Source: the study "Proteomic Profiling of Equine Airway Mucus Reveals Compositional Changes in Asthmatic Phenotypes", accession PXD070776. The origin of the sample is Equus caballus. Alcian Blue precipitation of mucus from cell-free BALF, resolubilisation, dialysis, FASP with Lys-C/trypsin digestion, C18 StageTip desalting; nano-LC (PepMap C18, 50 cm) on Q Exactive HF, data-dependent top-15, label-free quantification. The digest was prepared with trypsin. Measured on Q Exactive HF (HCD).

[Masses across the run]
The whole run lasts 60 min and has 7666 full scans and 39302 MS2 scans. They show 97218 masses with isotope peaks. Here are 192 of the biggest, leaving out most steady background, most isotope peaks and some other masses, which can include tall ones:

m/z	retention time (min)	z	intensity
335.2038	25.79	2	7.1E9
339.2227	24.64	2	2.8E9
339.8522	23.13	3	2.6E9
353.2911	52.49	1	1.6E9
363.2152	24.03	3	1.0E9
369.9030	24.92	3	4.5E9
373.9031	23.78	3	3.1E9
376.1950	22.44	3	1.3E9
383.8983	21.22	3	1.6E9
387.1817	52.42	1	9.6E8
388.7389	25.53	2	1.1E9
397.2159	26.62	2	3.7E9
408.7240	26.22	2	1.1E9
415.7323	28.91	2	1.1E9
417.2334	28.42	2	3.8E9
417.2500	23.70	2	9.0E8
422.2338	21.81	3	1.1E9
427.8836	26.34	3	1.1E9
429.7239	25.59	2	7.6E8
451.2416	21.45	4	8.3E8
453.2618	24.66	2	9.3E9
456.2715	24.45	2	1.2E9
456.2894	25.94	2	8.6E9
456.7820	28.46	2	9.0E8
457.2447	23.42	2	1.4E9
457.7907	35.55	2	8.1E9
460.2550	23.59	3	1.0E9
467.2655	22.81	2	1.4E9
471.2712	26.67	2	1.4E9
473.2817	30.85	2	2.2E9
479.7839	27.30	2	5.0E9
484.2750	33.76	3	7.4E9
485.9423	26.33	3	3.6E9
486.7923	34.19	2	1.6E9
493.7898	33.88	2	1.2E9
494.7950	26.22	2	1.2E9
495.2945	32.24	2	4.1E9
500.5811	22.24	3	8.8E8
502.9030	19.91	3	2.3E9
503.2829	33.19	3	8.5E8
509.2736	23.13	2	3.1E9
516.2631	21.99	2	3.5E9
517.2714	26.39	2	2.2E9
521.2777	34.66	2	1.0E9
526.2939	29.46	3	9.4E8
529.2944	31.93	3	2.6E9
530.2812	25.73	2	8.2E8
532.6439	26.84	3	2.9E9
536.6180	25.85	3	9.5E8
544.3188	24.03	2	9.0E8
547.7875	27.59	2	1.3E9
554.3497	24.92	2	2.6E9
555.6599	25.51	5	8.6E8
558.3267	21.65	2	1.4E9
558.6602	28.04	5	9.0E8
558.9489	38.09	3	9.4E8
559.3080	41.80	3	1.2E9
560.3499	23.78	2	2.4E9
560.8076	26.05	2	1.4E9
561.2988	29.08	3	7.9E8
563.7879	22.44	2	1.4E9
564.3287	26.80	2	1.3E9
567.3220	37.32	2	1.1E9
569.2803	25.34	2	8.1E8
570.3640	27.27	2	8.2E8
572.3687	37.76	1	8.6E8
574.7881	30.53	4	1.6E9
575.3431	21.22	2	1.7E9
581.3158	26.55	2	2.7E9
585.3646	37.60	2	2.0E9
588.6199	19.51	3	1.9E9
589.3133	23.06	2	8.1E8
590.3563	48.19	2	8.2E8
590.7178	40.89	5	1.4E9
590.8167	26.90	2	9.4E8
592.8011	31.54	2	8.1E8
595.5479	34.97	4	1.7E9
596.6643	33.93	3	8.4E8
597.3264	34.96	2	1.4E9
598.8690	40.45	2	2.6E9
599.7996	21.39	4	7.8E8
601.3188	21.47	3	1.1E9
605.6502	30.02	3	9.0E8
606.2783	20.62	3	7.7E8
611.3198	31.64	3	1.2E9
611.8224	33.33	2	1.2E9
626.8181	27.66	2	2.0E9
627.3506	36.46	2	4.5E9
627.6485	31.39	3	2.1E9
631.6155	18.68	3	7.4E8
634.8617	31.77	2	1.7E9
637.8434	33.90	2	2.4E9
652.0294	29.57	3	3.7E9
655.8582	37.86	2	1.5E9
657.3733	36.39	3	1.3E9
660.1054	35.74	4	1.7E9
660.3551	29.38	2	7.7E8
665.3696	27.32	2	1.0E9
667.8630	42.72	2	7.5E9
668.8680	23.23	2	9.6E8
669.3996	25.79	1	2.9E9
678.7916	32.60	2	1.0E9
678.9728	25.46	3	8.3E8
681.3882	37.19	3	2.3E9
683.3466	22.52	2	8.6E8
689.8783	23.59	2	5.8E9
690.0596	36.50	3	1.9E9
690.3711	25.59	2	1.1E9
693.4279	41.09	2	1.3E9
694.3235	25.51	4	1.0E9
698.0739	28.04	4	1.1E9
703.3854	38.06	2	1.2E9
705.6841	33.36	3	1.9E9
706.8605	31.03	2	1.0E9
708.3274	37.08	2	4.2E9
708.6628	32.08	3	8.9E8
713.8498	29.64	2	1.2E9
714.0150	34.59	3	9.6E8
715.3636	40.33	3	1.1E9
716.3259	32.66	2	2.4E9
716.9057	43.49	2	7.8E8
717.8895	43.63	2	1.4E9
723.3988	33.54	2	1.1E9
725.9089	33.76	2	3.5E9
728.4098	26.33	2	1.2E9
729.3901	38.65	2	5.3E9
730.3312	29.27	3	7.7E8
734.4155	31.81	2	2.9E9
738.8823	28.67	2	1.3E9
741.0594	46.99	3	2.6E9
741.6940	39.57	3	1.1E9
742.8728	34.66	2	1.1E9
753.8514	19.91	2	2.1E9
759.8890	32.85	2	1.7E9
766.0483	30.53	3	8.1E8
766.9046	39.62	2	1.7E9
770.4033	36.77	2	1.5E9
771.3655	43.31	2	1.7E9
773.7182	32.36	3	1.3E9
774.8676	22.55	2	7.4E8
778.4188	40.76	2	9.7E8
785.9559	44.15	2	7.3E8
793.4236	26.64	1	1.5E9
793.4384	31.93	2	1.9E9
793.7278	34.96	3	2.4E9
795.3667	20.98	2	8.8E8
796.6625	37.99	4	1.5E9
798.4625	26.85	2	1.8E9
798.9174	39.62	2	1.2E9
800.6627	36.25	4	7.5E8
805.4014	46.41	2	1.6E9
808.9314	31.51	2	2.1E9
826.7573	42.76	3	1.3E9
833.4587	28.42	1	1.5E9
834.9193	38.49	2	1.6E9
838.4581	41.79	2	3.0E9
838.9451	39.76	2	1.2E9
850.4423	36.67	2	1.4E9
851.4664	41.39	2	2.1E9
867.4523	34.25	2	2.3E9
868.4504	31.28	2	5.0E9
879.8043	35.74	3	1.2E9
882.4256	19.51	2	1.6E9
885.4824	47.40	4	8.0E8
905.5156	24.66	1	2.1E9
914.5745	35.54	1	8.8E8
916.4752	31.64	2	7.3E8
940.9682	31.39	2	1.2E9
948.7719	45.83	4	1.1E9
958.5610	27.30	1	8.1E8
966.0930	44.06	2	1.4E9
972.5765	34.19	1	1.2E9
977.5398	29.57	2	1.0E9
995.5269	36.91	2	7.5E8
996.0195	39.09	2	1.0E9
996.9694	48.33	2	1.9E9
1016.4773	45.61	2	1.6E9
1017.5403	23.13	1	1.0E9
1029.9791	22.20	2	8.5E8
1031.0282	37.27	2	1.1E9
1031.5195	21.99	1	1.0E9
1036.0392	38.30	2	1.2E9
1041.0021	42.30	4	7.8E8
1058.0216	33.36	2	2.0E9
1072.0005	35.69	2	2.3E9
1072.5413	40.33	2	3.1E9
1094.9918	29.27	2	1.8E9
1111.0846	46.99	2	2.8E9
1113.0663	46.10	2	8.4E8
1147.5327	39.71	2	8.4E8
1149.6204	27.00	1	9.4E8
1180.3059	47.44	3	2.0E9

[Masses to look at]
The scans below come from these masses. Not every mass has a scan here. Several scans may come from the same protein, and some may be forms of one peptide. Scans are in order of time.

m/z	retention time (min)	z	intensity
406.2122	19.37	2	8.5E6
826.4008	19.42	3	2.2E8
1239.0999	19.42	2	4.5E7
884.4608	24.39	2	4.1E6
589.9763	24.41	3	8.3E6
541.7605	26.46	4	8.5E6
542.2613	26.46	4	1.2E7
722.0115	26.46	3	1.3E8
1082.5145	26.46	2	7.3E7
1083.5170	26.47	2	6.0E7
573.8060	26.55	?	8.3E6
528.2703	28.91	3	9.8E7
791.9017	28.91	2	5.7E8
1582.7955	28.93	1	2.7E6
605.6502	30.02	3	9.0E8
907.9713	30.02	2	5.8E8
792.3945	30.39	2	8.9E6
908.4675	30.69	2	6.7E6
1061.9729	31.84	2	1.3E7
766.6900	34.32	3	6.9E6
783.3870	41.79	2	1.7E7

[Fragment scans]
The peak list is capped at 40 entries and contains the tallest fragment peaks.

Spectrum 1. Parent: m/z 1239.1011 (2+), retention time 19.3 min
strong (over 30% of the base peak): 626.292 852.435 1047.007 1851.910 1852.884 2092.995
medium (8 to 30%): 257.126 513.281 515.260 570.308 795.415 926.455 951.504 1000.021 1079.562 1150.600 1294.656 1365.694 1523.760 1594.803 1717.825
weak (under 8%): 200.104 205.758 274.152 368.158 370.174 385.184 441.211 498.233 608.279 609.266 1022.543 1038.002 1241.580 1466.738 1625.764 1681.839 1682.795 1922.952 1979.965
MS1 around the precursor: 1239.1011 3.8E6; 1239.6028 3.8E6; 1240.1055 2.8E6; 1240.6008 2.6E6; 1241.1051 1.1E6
Peak identities: b3+ (200.10), b4+ (257.13), b5-NH3+ (368.16), int AGQP[Oxidation] (370.17), b5+ (385.18), b6+ (498.23), y5+ (513.28), y6+ (570.31), b8-H2O+ (608.28), b8-NH3+ (609.27), b8+ (626.29), y8+ (795.42), y9+ (852.44), y22++ (926.46), y10+ (951.50), y11+ (1022.54), y25-H2O++ (1038.00), y25++ (1047.01), y12+ (1079.56), y13+ (1150.60), y15+ (1294.66), y16+ (1365.69), y17+ (1466.74), y18+ (1523.76), y19+ (1594.80), b21+ (1625.76), y20+ (1681.84), b22+ (1682.80), y22+ (1851.91), y23+ (1922.95), y24+ (1979.97), y25+ (2093.00)
Match: GAAGQP[Oxidation]GAP[Oxidation]GSAGTAGSAGAVGPQGPP[Oxidation]GAR
Confidence: 70%
From: Surfactant protein D (SFTPD, A0A9L0SW71), if the peptide is right

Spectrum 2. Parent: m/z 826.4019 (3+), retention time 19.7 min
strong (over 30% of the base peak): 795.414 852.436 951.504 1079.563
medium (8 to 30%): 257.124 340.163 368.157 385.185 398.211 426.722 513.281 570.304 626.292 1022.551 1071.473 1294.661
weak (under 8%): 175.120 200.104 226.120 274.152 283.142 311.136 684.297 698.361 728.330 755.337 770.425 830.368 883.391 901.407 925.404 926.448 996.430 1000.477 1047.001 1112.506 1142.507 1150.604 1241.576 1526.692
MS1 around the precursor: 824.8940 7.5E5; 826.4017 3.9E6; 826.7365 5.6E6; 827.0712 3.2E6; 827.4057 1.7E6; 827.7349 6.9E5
Peak identities: y1+ (175.12), b3+ (200.10), int PQ (226.12), b4+ (257.12), int GPQ (283.14), int GPQG (340.16), b5-NH3+ (368.16), b5+ (385.19), y8++ (398.21), y9++ (426.72), y5+ (513.28), y6+ (570.30), b8+ (626.29), y7+ (698.36), y8+ (795.41), y9+ (852.44), b11+ (883.39), y22++ (926.45), y10+ (951.50), y11+ (1022.55), y25++ (1047.00), y12+ (1079.56), b14+ (1112.51), y13+ (1150.60), y15+ (1294.66), b20+ (1526.69)
Match: GAAGQP[Oxidation]GAP[Oxidation]GSAGTAGSAGAVGPQGPP[Oxidation]GAR
Confidence: 65%
From: Surfactant protein D (SFTPD, A0A9L0SW71), if the peptide is right

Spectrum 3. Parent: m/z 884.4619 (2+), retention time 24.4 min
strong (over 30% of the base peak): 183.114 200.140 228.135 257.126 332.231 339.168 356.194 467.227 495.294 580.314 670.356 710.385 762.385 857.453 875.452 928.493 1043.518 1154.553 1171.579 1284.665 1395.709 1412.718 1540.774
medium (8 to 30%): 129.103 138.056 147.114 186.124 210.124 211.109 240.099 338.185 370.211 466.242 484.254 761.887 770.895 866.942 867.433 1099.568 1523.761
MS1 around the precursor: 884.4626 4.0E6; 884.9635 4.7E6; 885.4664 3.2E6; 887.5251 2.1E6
Peak identities: y1-H2O+ (129.10), y1+ (147.11), a2+ (200.14), b2-H2O+ (210.12), b2-NH3+ (211.11), b2+ (228.14), int QQ (257.13), y2+ (332.23), b3-H2O+ (338.19), b3-NH3+ (339.17), b3+ (356.19), int QQL (370.21), b4-H2O+ (466.24), b4-NH3+ (467.23), b4+ (484.25), y3+ (495.29), b5-NH3+ (580.31), y5+ (710.39), y12-H2O++ (761.89), y12-NH3++ (762.39), y12++ (770.90), y6+ (857.45), precursor-H2O++ (875.45), y7+ (928.49), y8+ (1043.52), y9-NH3+ (1154.55), y9+ (1171.58), y10+ (1284.67), y11+ (1412.72), y12-NH3+ (1523.76), y12+ (1540.77)
Match: QVQQLQDAFSQYK[Carbamidomethyl]K
Confidence: 90%
From: Surfactant protein D (SFTPD, A0A9L0SW71)

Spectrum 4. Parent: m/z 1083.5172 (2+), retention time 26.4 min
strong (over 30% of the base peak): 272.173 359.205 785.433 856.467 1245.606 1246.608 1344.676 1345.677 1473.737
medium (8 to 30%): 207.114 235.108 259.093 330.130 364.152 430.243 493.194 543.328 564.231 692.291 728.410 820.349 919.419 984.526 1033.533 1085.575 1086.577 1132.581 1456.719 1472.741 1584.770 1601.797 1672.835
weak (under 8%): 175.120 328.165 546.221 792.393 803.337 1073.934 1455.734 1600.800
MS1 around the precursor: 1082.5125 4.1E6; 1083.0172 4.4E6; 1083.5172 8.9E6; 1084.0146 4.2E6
Peak identities: y1+ (175.12), a2+ (207.11), b2+ (235.11), int EE (259.09), y2+ (272.17), int AQQ (328.17), int EEA (330.13), y3+ (359.21), b3+ (364.15), y4+ (430.24), b4+ (493.19), y5+ (543.33), b5-H2O+ (546.22), b5+ (564.23), b6+ (692.29), y7+ (728.41), y8+ (785.43), y15-NH3++ (792.39), b7+ (820.35), y9+ (856.47), b8+ (919.42), y10+ (984.53), y11+ (1085.58), y11+ M+1 (1086.58), y12+ (1245.61), y12+ M+1 (1246.61), y13+ (1344.68), y13+ M+1 (1345.68), y14+ (1472.74), y14+ M+1 (1473.74), y15+ (1600.80), y15+ M+1 (1601.80)
Match: SFEEAQQVC[Carbamidomethyl]TQAGGQLASPR at M+2
Confidence: 99%
From: Surfactant protein D (SFTPD, A0A9L0SW71)

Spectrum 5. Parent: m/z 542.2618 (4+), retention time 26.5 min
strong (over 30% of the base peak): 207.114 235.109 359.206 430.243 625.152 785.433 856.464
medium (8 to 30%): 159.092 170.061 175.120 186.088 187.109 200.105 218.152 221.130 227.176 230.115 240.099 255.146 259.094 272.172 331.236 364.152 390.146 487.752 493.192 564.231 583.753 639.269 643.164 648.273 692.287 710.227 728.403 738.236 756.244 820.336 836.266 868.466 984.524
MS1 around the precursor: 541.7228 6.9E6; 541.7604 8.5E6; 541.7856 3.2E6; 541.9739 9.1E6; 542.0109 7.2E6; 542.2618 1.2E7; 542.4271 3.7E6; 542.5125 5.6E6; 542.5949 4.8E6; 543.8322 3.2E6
Peak identities: y1+ (175.12), int GQ (186.09), int AQ (200.11), a2+ (207.11), int TQ (230.12), b2+ (235.11), y2-NH3+ (255.15), int EE (259.09), y2+ (272.17), y3+ (359.21), b3+ (364.15), int C[Carbamidomethyl]TQ (390.15), y4+ (430.24), b4+ (493.19), b5+ (564.23), b6+ (692.29), y7+ (728.40), y8+ (785.43), b7+ (820.34), y9+ (856.46), y10+ (984.52)
Match: SFEEAQQVC[Carbamidomethyl]TQAGGQLASPR at M+2
Confidence: 99%
From: Surfactant protein D (SFTPD, A0A9L0SW71)

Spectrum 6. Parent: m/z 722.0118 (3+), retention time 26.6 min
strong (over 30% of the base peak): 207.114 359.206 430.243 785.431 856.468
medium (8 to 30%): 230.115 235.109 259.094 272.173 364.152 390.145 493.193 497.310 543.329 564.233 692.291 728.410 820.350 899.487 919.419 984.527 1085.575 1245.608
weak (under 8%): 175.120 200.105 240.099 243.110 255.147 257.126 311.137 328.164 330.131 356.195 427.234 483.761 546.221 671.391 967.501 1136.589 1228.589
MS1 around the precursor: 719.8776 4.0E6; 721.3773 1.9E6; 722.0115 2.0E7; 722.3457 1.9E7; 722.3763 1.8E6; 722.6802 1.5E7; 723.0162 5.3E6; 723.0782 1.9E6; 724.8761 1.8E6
Peak identities: y1+ (175.12), int AQ (200.11), a2+ (207.11), int TQ (230.12), b2+ (235.11), int GGQ (243.11), y2-NH3+ (255.15), int QQ (257.13), int EE (259.09), y2+ (272.17), int AQQ (328.16), int EEA (330.13), y7-NH3++ (356.20), y3+ (359.21), b3+ (364.15), int C[Carbamidomethyl]TQ (390.15), int AQQV (427.23), y4+ (430.24), y10-H2O++ (483.76), b4+ (493.19), y5+ (543.33), b5-H2O+ (546.22), b5+ (564.23), y6+ (671.39), b6+ (692.29), y7+ (728.41), y8+ (785.43), b7+ (820.35), y9+ (856.47), b8+ (919.42), y10-NH3+ (967.50), y10+ (984.53), y11+ (1085.58), y12-NH3+ (1228.59), y12+ (1245.61)
Match: SFEEAQQVC[Carbamidomethyl]TQAGGQLASPR
Confidence: 99%
From: Surfactant protein D (SFTPD, A0A9L0SW71)

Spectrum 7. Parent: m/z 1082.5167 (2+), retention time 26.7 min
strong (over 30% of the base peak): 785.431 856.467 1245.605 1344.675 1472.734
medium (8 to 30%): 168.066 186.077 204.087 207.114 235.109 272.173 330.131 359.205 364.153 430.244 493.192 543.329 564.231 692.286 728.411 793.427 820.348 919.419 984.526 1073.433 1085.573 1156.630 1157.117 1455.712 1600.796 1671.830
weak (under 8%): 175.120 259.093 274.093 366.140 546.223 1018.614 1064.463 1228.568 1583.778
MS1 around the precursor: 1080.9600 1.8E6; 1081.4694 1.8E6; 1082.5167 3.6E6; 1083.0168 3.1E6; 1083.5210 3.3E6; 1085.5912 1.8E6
Same neutral mass as scan 6, at another charge and at about the same time. Recurring here: that scan's y4+, y5+, y7+, y8+, y9+, y10+, y11+ and y12+.
Peak identities: y1+ (175.12), a2+ (207.11), b2+ (235.11), int EE (259.09), y2+ (272.17), int EEA (330.13), y3+ (359.21), b3+ (364.15), y4+ (430.24), b4+ (493.19), y5+ (543.33), b5-H2O+ (546.22), b5+ (564.23), b6+ (692.29), y7+ (728.41), y8+ (785.43), b7+ (820.35), y9+ (856.47), b8+ (919.42), y10+ (984.53), y11+ (1085.57), y12-NH3+ (1228.57), y12+ (1245.61), y13+ (1344.68), y14-NH3+ (1455.71), y14+ (1472.73), y15-NH3+ (1583.78), y15+ (1600.80), y16+ (1671.83)
Match: SFEEAQQVC[Carbamidomethyl]TQAGGQLASPR
Confidence: 99%
From: Surfactant protein D (SFTPD, A0A9L0SW71)

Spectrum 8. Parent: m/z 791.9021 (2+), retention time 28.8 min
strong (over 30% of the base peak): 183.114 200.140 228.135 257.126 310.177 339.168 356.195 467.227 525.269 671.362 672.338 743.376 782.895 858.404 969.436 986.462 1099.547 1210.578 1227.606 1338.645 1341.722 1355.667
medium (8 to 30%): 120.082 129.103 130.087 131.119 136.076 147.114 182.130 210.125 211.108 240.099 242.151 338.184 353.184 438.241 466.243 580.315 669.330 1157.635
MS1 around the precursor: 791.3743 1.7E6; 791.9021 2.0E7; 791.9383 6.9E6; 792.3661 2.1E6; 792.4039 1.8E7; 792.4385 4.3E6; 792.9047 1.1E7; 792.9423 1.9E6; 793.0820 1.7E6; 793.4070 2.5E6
Relative to scan 3, the neutral mass is about 185.12 Da lighter. Recurring here: scan 3's b2+, b3+ and y1+. Shifted by that mass: that scan's y3+ to 310.18 (y2+ here), y5+ to 525.27 (y4+ here), y6+ to 672.34 (y5+ here), y7+ to 743.38 (y6+ here), y8+ to 858.40 (y7+ here).
Peak identities: imm F (120.08), y1-H2O+ (129.10), y1-NH3+ (130.09), imm Y (136.08), y1+ (147.11), a2+ (200.14), b2-H2O+ (210.13), b2-NH3+ (211.11), b2+ (228.14), int QL (242.15), int QQ (257.13), y2+ (310.18), b3-H2O+ (338.18), b3-NH3+ (339.17), b3+ (356.20), y3+ (438.24), b4-H2O+ (466.24), b4-NH3+ (467.23), y4+ (525.27), b5-NH3+ (580.32), y11-H2O++ (669.33), y5+ (672.34), y6+ (743.38), precursor-H2O++ (782.90), y7+ (858.40), y8-NH3+ (969.44), y8+ (986.46), y9+ (1099.55), y10-NH3+ (1210.58), y10+ (1227.61), y11-NH3+ (1338.65), y11+ (1355.67)
Match: QVQQLQDAFSQYK
Confidence: 99%
From: Surfactant protein D (SFTPD, A0A9L0SW71)

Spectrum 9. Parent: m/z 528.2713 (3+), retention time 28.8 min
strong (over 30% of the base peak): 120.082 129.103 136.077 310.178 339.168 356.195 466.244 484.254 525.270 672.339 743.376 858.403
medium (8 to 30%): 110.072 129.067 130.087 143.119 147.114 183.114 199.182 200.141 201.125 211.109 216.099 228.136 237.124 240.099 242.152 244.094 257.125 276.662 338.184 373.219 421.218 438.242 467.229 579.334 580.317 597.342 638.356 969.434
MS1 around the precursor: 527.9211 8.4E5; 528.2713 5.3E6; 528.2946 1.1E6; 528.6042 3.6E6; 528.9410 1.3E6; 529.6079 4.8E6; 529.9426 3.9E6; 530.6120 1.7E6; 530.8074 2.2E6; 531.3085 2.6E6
The same neutral mass as scan 8, at another charge and at about the same time. Recurring here: that scan's b3+, y1+, y2+, y3+, y4+, y5+, y6+ and y7+.
Peak identities: imm F (120.08), y1-H2O+ (129.10), y1-NH3+ (130.09), imm Y (136.08), y1+ (147.11), a2+ (200.14), b2-NH3+ (211.11), int SQ (216.10), b2+ (228.14), int QL (242.15), int QD (244.09), int QQ (257.13), y2+ (310.18), b3-H2O+ (338.18), b3-NH3+ (339.17), b3+ (356.20), y3+ (438.24), b4-H2O+ (466.24), b4-NH3+ (467.23), b4+ (484.25), y4+ (525.27), b5-H2O+ (579.33), b5-NH3+ (580.32), b5+ (597.34), y5+ (672.34), y6+ (743.38), y7+ (858.40), y8-NH3+ (969.43)
Match: QVQQLQDAFSQYK
Confidence: 99%
From: Surfactant protein D (SFTPD, A0A9L0SW71)

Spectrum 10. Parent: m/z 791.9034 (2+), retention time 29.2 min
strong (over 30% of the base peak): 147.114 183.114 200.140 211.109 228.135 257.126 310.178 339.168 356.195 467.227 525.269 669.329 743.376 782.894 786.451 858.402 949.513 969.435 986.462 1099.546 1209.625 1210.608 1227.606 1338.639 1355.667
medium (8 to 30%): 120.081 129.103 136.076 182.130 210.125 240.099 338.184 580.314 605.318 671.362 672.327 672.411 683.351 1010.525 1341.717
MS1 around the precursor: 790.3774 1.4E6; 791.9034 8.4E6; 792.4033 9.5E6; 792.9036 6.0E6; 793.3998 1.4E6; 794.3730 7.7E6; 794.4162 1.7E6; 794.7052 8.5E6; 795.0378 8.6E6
The same neutral mass as scan 9, in a different charge state and at about the same time. The peaks in common include scan 9's b2+, b3+, y1+, y2+, y4+, y6+ and y7+.
Peak identities: imm F (120.08), y1-H2O+ (129.10), imm Y (136.08), y1+ (147.11), a2+ (200.14), b2-H2O+ (210.13), b2-NH3+ (211.11), b2+ (228.14), int QQ (257.13), y2+ (310.18), b3-H2O+ (338.18), b3-NH3+ (339.17), b3+ (356.20), b4-NH3+ (467.23), y4+ (525.27), b5-NH3+ (580.31), y11-H2O++ (669.33), y6+ (743.38), precursor-H2O++ (782.89), y7+ (858.40), y8-NH3+ (969.44), y8+ (986.46), y9+ (1099.55), y10+ (1227.61), y11-NH3+ (1338.64), y11+ (1355.67)
Match: QVQQLQDAFSQYK
Confidence: 99%
From: Surfactant protein D (SFTPD, A0A9L0SW71)

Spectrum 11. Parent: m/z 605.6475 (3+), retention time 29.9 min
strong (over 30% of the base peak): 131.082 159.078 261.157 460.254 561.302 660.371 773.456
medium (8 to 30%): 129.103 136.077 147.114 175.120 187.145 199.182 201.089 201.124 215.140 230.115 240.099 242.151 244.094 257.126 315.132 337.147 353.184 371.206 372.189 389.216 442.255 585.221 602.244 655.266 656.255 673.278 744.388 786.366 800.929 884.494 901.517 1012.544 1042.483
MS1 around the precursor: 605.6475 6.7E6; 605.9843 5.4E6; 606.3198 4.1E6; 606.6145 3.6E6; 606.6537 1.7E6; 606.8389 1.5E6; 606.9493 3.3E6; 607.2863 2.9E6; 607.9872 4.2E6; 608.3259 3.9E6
Peak identities: y1-H2O+ (129.10), y2++ (131.08), y1+ (147.11), b2+ (159.08), int AE (201.09), int VT (201.12), b3+ (230.12), int LQ (242.15), int EN (244.09), int QQ (257.13), y2+ (261.16), int AEN (315.13), y3-H2O+ (371.21), y3-NH3+ (372.19), y3+ (389.22), y8-H2O++ (442.26), y4+ (460.25), y5+ (561.30), b6-NH3+ (585.22), b6+ (602.24), b7-H2O+ (655.27), b7-NH3+ (656.26), y6+ (660.37), b7+ (673.28), y7+ (773.46), b8+ (786.37), y8-NH3+ (884.49), y8+ (901.52), y9-NH3+ (1012.54), b10+ (1042.48)
Match: SAAENEALQQLVTAQNK
Confidence: 99%
From: Surfactant protein D (SFTPD, A0A9L0SW71)

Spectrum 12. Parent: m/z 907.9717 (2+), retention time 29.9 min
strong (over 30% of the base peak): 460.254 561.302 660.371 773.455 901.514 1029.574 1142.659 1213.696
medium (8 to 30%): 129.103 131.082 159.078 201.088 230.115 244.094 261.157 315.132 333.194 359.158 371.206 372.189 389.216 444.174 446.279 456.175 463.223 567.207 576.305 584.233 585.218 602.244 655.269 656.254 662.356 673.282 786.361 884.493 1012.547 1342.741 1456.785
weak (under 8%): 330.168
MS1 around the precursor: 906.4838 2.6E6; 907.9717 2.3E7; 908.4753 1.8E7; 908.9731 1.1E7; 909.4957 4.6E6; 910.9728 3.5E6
Same neutral mass as scan 11, at another charge and at about the same time. Shared peaks include that scan's b8+, y2+, y3+, y4+, y5+, y6+, y7+ and y8+.
Peak identities: y1-H2O+ (129.10), a2+ (131.08), b2+ (159.08), int AE (201.09), b3+ (230.12), int EN (244.09), y2+ (261.16), int AEN (315.13), b4+ (359.16), y3-H2O+ (371.21), y3-NH3+ (372.19), y3+ (389.22), int AENE (444.17), b5-NH3+ (456.18), y4+ (460.25), y5+ (561.30), b6-H2O+ (584.23), b6-NH3+ (585.22), b6+ (602.24), b7-H2O+ (655.27), b7-NH3+ (656.25), y6+ (660.37), b7+ (673.28), y7+ (773.46), b8+ (786.36), y8-NH3+ (884.49), y8+ (901.51), y9-NH3+ (1012.55), y9+ (1029.57), y10+ (1142.66), y11+ (1213.70), y12+ (1342.74), y13+ (1456.79)
Match: SAAENEALQQLVTAQNK
Confidence: 99%
From: Surfactant protein D (SFTPD, A0A9L0SW71)

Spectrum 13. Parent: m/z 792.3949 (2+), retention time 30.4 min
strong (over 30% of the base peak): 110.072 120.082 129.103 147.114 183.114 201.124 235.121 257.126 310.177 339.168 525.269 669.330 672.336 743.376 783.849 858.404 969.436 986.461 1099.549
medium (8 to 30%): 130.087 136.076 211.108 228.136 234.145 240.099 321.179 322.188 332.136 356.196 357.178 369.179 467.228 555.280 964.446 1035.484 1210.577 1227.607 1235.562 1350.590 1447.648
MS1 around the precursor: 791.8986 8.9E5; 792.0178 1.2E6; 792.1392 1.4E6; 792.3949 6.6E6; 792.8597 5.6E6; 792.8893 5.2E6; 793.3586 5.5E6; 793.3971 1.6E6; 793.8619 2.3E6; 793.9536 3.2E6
Against scan 10, the neutral mass is about 0.98 Da heavier. Shared peaks include scan 10's y1+, y2+, y4+, y6+, y7+, y8+, y9+ and y10+. Shifted by that mass: that scan's b3+ to 357.18.
Peak identities: imm F (120.08), y1-H2O+ (129.10), y1-NH3+ (130.09), imm Y (136.08), y1+ (147.11), a2+ (201.12), b2-H2O+ (211.11), int VQ (228.14), int QQ (257.13), y2+ (310.18), b3-H2O+ (339.17), int VQQ (356.20), b3+ (357.18), b4-H2O+ (467.23), y4+ (525.27), y11-H2O++ (669.33), y5+ (672.34), y6+ (743.38), y7+ (858.40), y8-NH3+ (969.44), y8+ (986.46), y9+ (1099.55), y10-NH3+ (1210.58), y10+ (1227.61)
Match: Q[Deamidated]VQQLQDAFSQYK
Confidence: 55%
Other possibilities: QVQ[Deamidated]QLQDAFSQYK [20%]; QVQQLQDAFSQYK at M+1 [20%]
From: Surfactant protein D (SFTPD, A0A9L0SW71)

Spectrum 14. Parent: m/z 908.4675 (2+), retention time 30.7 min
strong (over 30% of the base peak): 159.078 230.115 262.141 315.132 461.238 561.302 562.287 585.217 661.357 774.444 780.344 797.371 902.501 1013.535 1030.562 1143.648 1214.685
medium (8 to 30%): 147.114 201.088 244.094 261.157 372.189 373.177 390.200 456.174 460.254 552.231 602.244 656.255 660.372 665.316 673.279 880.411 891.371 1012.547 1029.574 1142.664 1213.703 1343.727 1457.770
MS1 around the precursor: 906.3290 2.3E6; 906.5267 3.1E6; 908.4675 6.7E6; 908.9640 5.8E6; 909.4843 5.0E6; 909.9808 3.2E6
Against scan 12, this peptide measures about 0.99 Da heavier. Recurring here: scan 12's b2+, b3+, b6+ and b7+. Moved by the same mass: that scan's y2+ to 262.14, y3+ to 390.20, y4+ to 461.24, y5+ to 562.29, y6+ to 661.36.
Peak identities: y1+ (147.11), b2+ (159.08), int AE (201.09), b3+ (230.12), int EN (244.09), y2+ (262.14), int AEN (315.13), y3-H2O+ (372.19), y3-NH3+ (373.18), y3+ (390.20), b5-NH3+ (456.17), y4+ (461.24), y5+ (562.29), b6-NH3+ (585.22), b6+ (602.24), b7-NH3+ (656.26), y6+ (661.36), b7+ (673.28), y7+ (774.44), y8+ (902.50), y9-H2O+ (1012.55), y9-NH3+ (1013.54), y9+ (1030.56), y10+ (1143.65), y11+ (1214.69), y12+ (1343.73), y13+ (1457.77)
Match: SAAENEALQQLVTAQN[Deamidated]K
Confidence: 90%
Other possibilities: SAAENEALQQLVTAQ[Deamidated]NK [10%]
Positional isomers that this scan does not fully resolve.
From: Surfactant protein D (SFTPD, A0A9L0SW71)

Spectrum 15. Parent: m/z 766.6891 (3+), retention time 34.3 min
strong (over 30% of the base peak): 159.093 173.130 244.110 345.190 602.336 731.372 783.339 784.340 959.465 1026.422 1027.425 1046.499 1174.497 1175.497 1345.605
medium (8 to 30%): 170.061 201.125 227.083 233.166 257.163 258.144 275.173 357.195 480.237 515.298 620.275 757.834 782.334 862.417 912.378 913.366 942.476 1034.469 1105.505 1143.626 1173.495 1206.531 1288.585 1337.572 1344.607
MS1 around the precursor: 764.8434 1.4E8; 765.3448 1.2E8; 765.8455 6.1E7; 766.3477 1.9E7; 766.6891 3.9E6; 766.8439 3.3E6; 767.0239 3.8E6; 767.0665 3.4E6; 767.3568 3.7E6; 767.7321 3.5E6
Peak identities: a2+ (173.13), b2+ (201.13), int SGL (258.14), y3+ (345.19), y9++ (480.24), y5+ (515.30), y7+ (731.37), y8+ (862.42), b9-H2O+ (942.48), y9+ (959.47), y10+ (1046.50), y11+ (1206.53), y12+ (1337.57)
Match: TVTNAC[Carbamidomethyl]TLVMC[Carbamidomethyl]SPMESGLP[Oxidation]GR at M+1
Confidence: 98%
From: Surfactant protein D (SFTPD, A0A9L0SW71)

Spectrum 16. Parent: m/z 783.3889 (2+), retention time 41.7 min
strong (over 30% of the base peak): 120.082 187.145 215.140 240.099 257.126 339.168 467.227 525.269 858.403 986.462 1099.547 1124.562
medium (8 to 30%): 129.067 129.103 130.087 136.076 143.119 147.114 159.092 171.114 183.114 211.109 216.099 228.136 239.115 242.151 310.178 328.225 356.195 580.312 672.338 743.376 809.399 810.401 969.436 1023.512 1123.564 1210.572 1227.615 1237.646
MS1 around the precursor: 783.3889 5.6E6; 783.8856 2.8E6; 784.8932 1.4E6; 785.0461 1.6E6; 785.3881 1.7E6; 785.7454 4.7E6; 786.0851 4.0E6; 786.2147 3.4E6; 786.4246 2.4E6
Relative to scan 8, the neutral mass is about 17.03 Da lighter. Shared peaks include scan 8's y2+, y4+, y5+, y6+, y7+, y8+, y9+ and y10+. Moved by the same mass: that scan's b2+ to 211.11, b3+ to 339.17.
Peak identities: imm F (120.08), y1-H2O+ (129.10), y1-NH3+ (130.09), imm Y (136.08), y1+ (147.11), a2+ (183.11), b2+ (211.11), int SQ (216.10), int VQ (228.14), int QL (242.15), int QQ (257.13), y2+ (310.18), b3+ (339.17), int VQQ (356.20), b4+ (467.23), y4+ (525.27), b5+ (580.31), y5+ (672.34), y6+ (743.38), y7+ (858.40), y8-NH3+ (969.44), y8+ (986.46), y9+ (1099.55), y10-NH3+ (1210.57), y10+ (1227.62)
Match: [Gln->pyro-Glu]-QVQQLQDAFSQYK
Confidence: 99%
From: Surfactant protein D (SFTPD, A0A9L0SW71)

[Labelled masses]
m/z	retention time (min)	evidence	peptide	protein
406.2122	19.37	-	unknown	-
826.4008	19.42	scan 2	GAAGQP[Oxidation]GAP[Oxidation]GSAGTAGSAGAVGPQGPP[Oxidation]GAR (uncertain)	SFTPD, if the peptide is right
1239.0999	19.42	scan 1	GAAGQP[Oxidation]GAP[Oxidation]GSAGTAGSAGAVGPQGPP[Oxidation]GAR (uncertain)	SFTPD, if the peptide is right
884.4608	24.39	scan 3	QVQQLQDAFSQYK[Carbamidomethyl]K	SFTPD
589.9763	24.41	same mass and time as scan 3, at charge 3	QVQQLQDAFSQYK[Carbamidomethyl]K	SFTPD
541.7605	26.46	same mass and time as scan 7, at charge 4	SFEEAQQVC[Carbamidomethyl]TQAGGQLASPR	SFTPD
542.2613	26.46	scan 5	SFEEAQQVC[Carbamidomethyl]TQAGGQLASPR at M+2	SFTPD
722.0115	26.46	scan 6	SFEEAQQVC[Carbamidomethyl]TQAGGQLASPR	SFTPD
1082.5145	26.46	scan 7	SFEEAQQVC[Carbamidomethyl]TQAGGQLASPR	SFTPD
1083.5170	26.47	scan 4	SFEEAQQVC[Carbamidomethyl]TQAGGQLASPR at M+2	SFTPD
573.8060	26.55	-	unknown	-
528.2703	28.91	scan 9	QVQQLQDAFSQYK	SFTPD
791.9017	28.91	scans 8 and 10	QVQQLQDAFSQYK	SFTPD
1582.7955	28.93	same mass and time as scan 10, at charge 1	QVQQLQDAFSQYK	SFTPD
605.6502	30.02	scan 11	SAAENEALQQLVTAQNK	SFTPD
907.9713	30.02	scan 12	SAAENEALQQLVTAQNK	SFTPD
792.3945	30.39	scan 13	Q[Deamidated]VQQLQDAFSQYK (modification uncertain)	SFTPD
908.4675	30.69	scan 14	SAAENEALQQLVTAQN[Deamidated]K (site uncertain)	SFTPD
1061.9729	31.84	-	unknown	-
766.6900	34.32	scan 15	TVTNAC[Carbamidomethyl]TLVMC[Carbamidomethyl]SPMESGLP[Oxidation]GR at M+1	SFTPD
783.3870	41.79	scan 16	[Gln->pyro-Glu]-QVQQLQDAFSQYK	SFTPD

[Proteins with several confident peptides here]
- Scans 3, 4, 5, 6, 7, 8, 9, 10, 11, 12, 13, 14, 15 and 16: 5 peptides of Surfactant protein D (SFTPD, A0A9L0SW71). These scans cover residues 30-50, 237-250 and 273-309 of its 375 residues. Scans 1 and 2 may belong here too.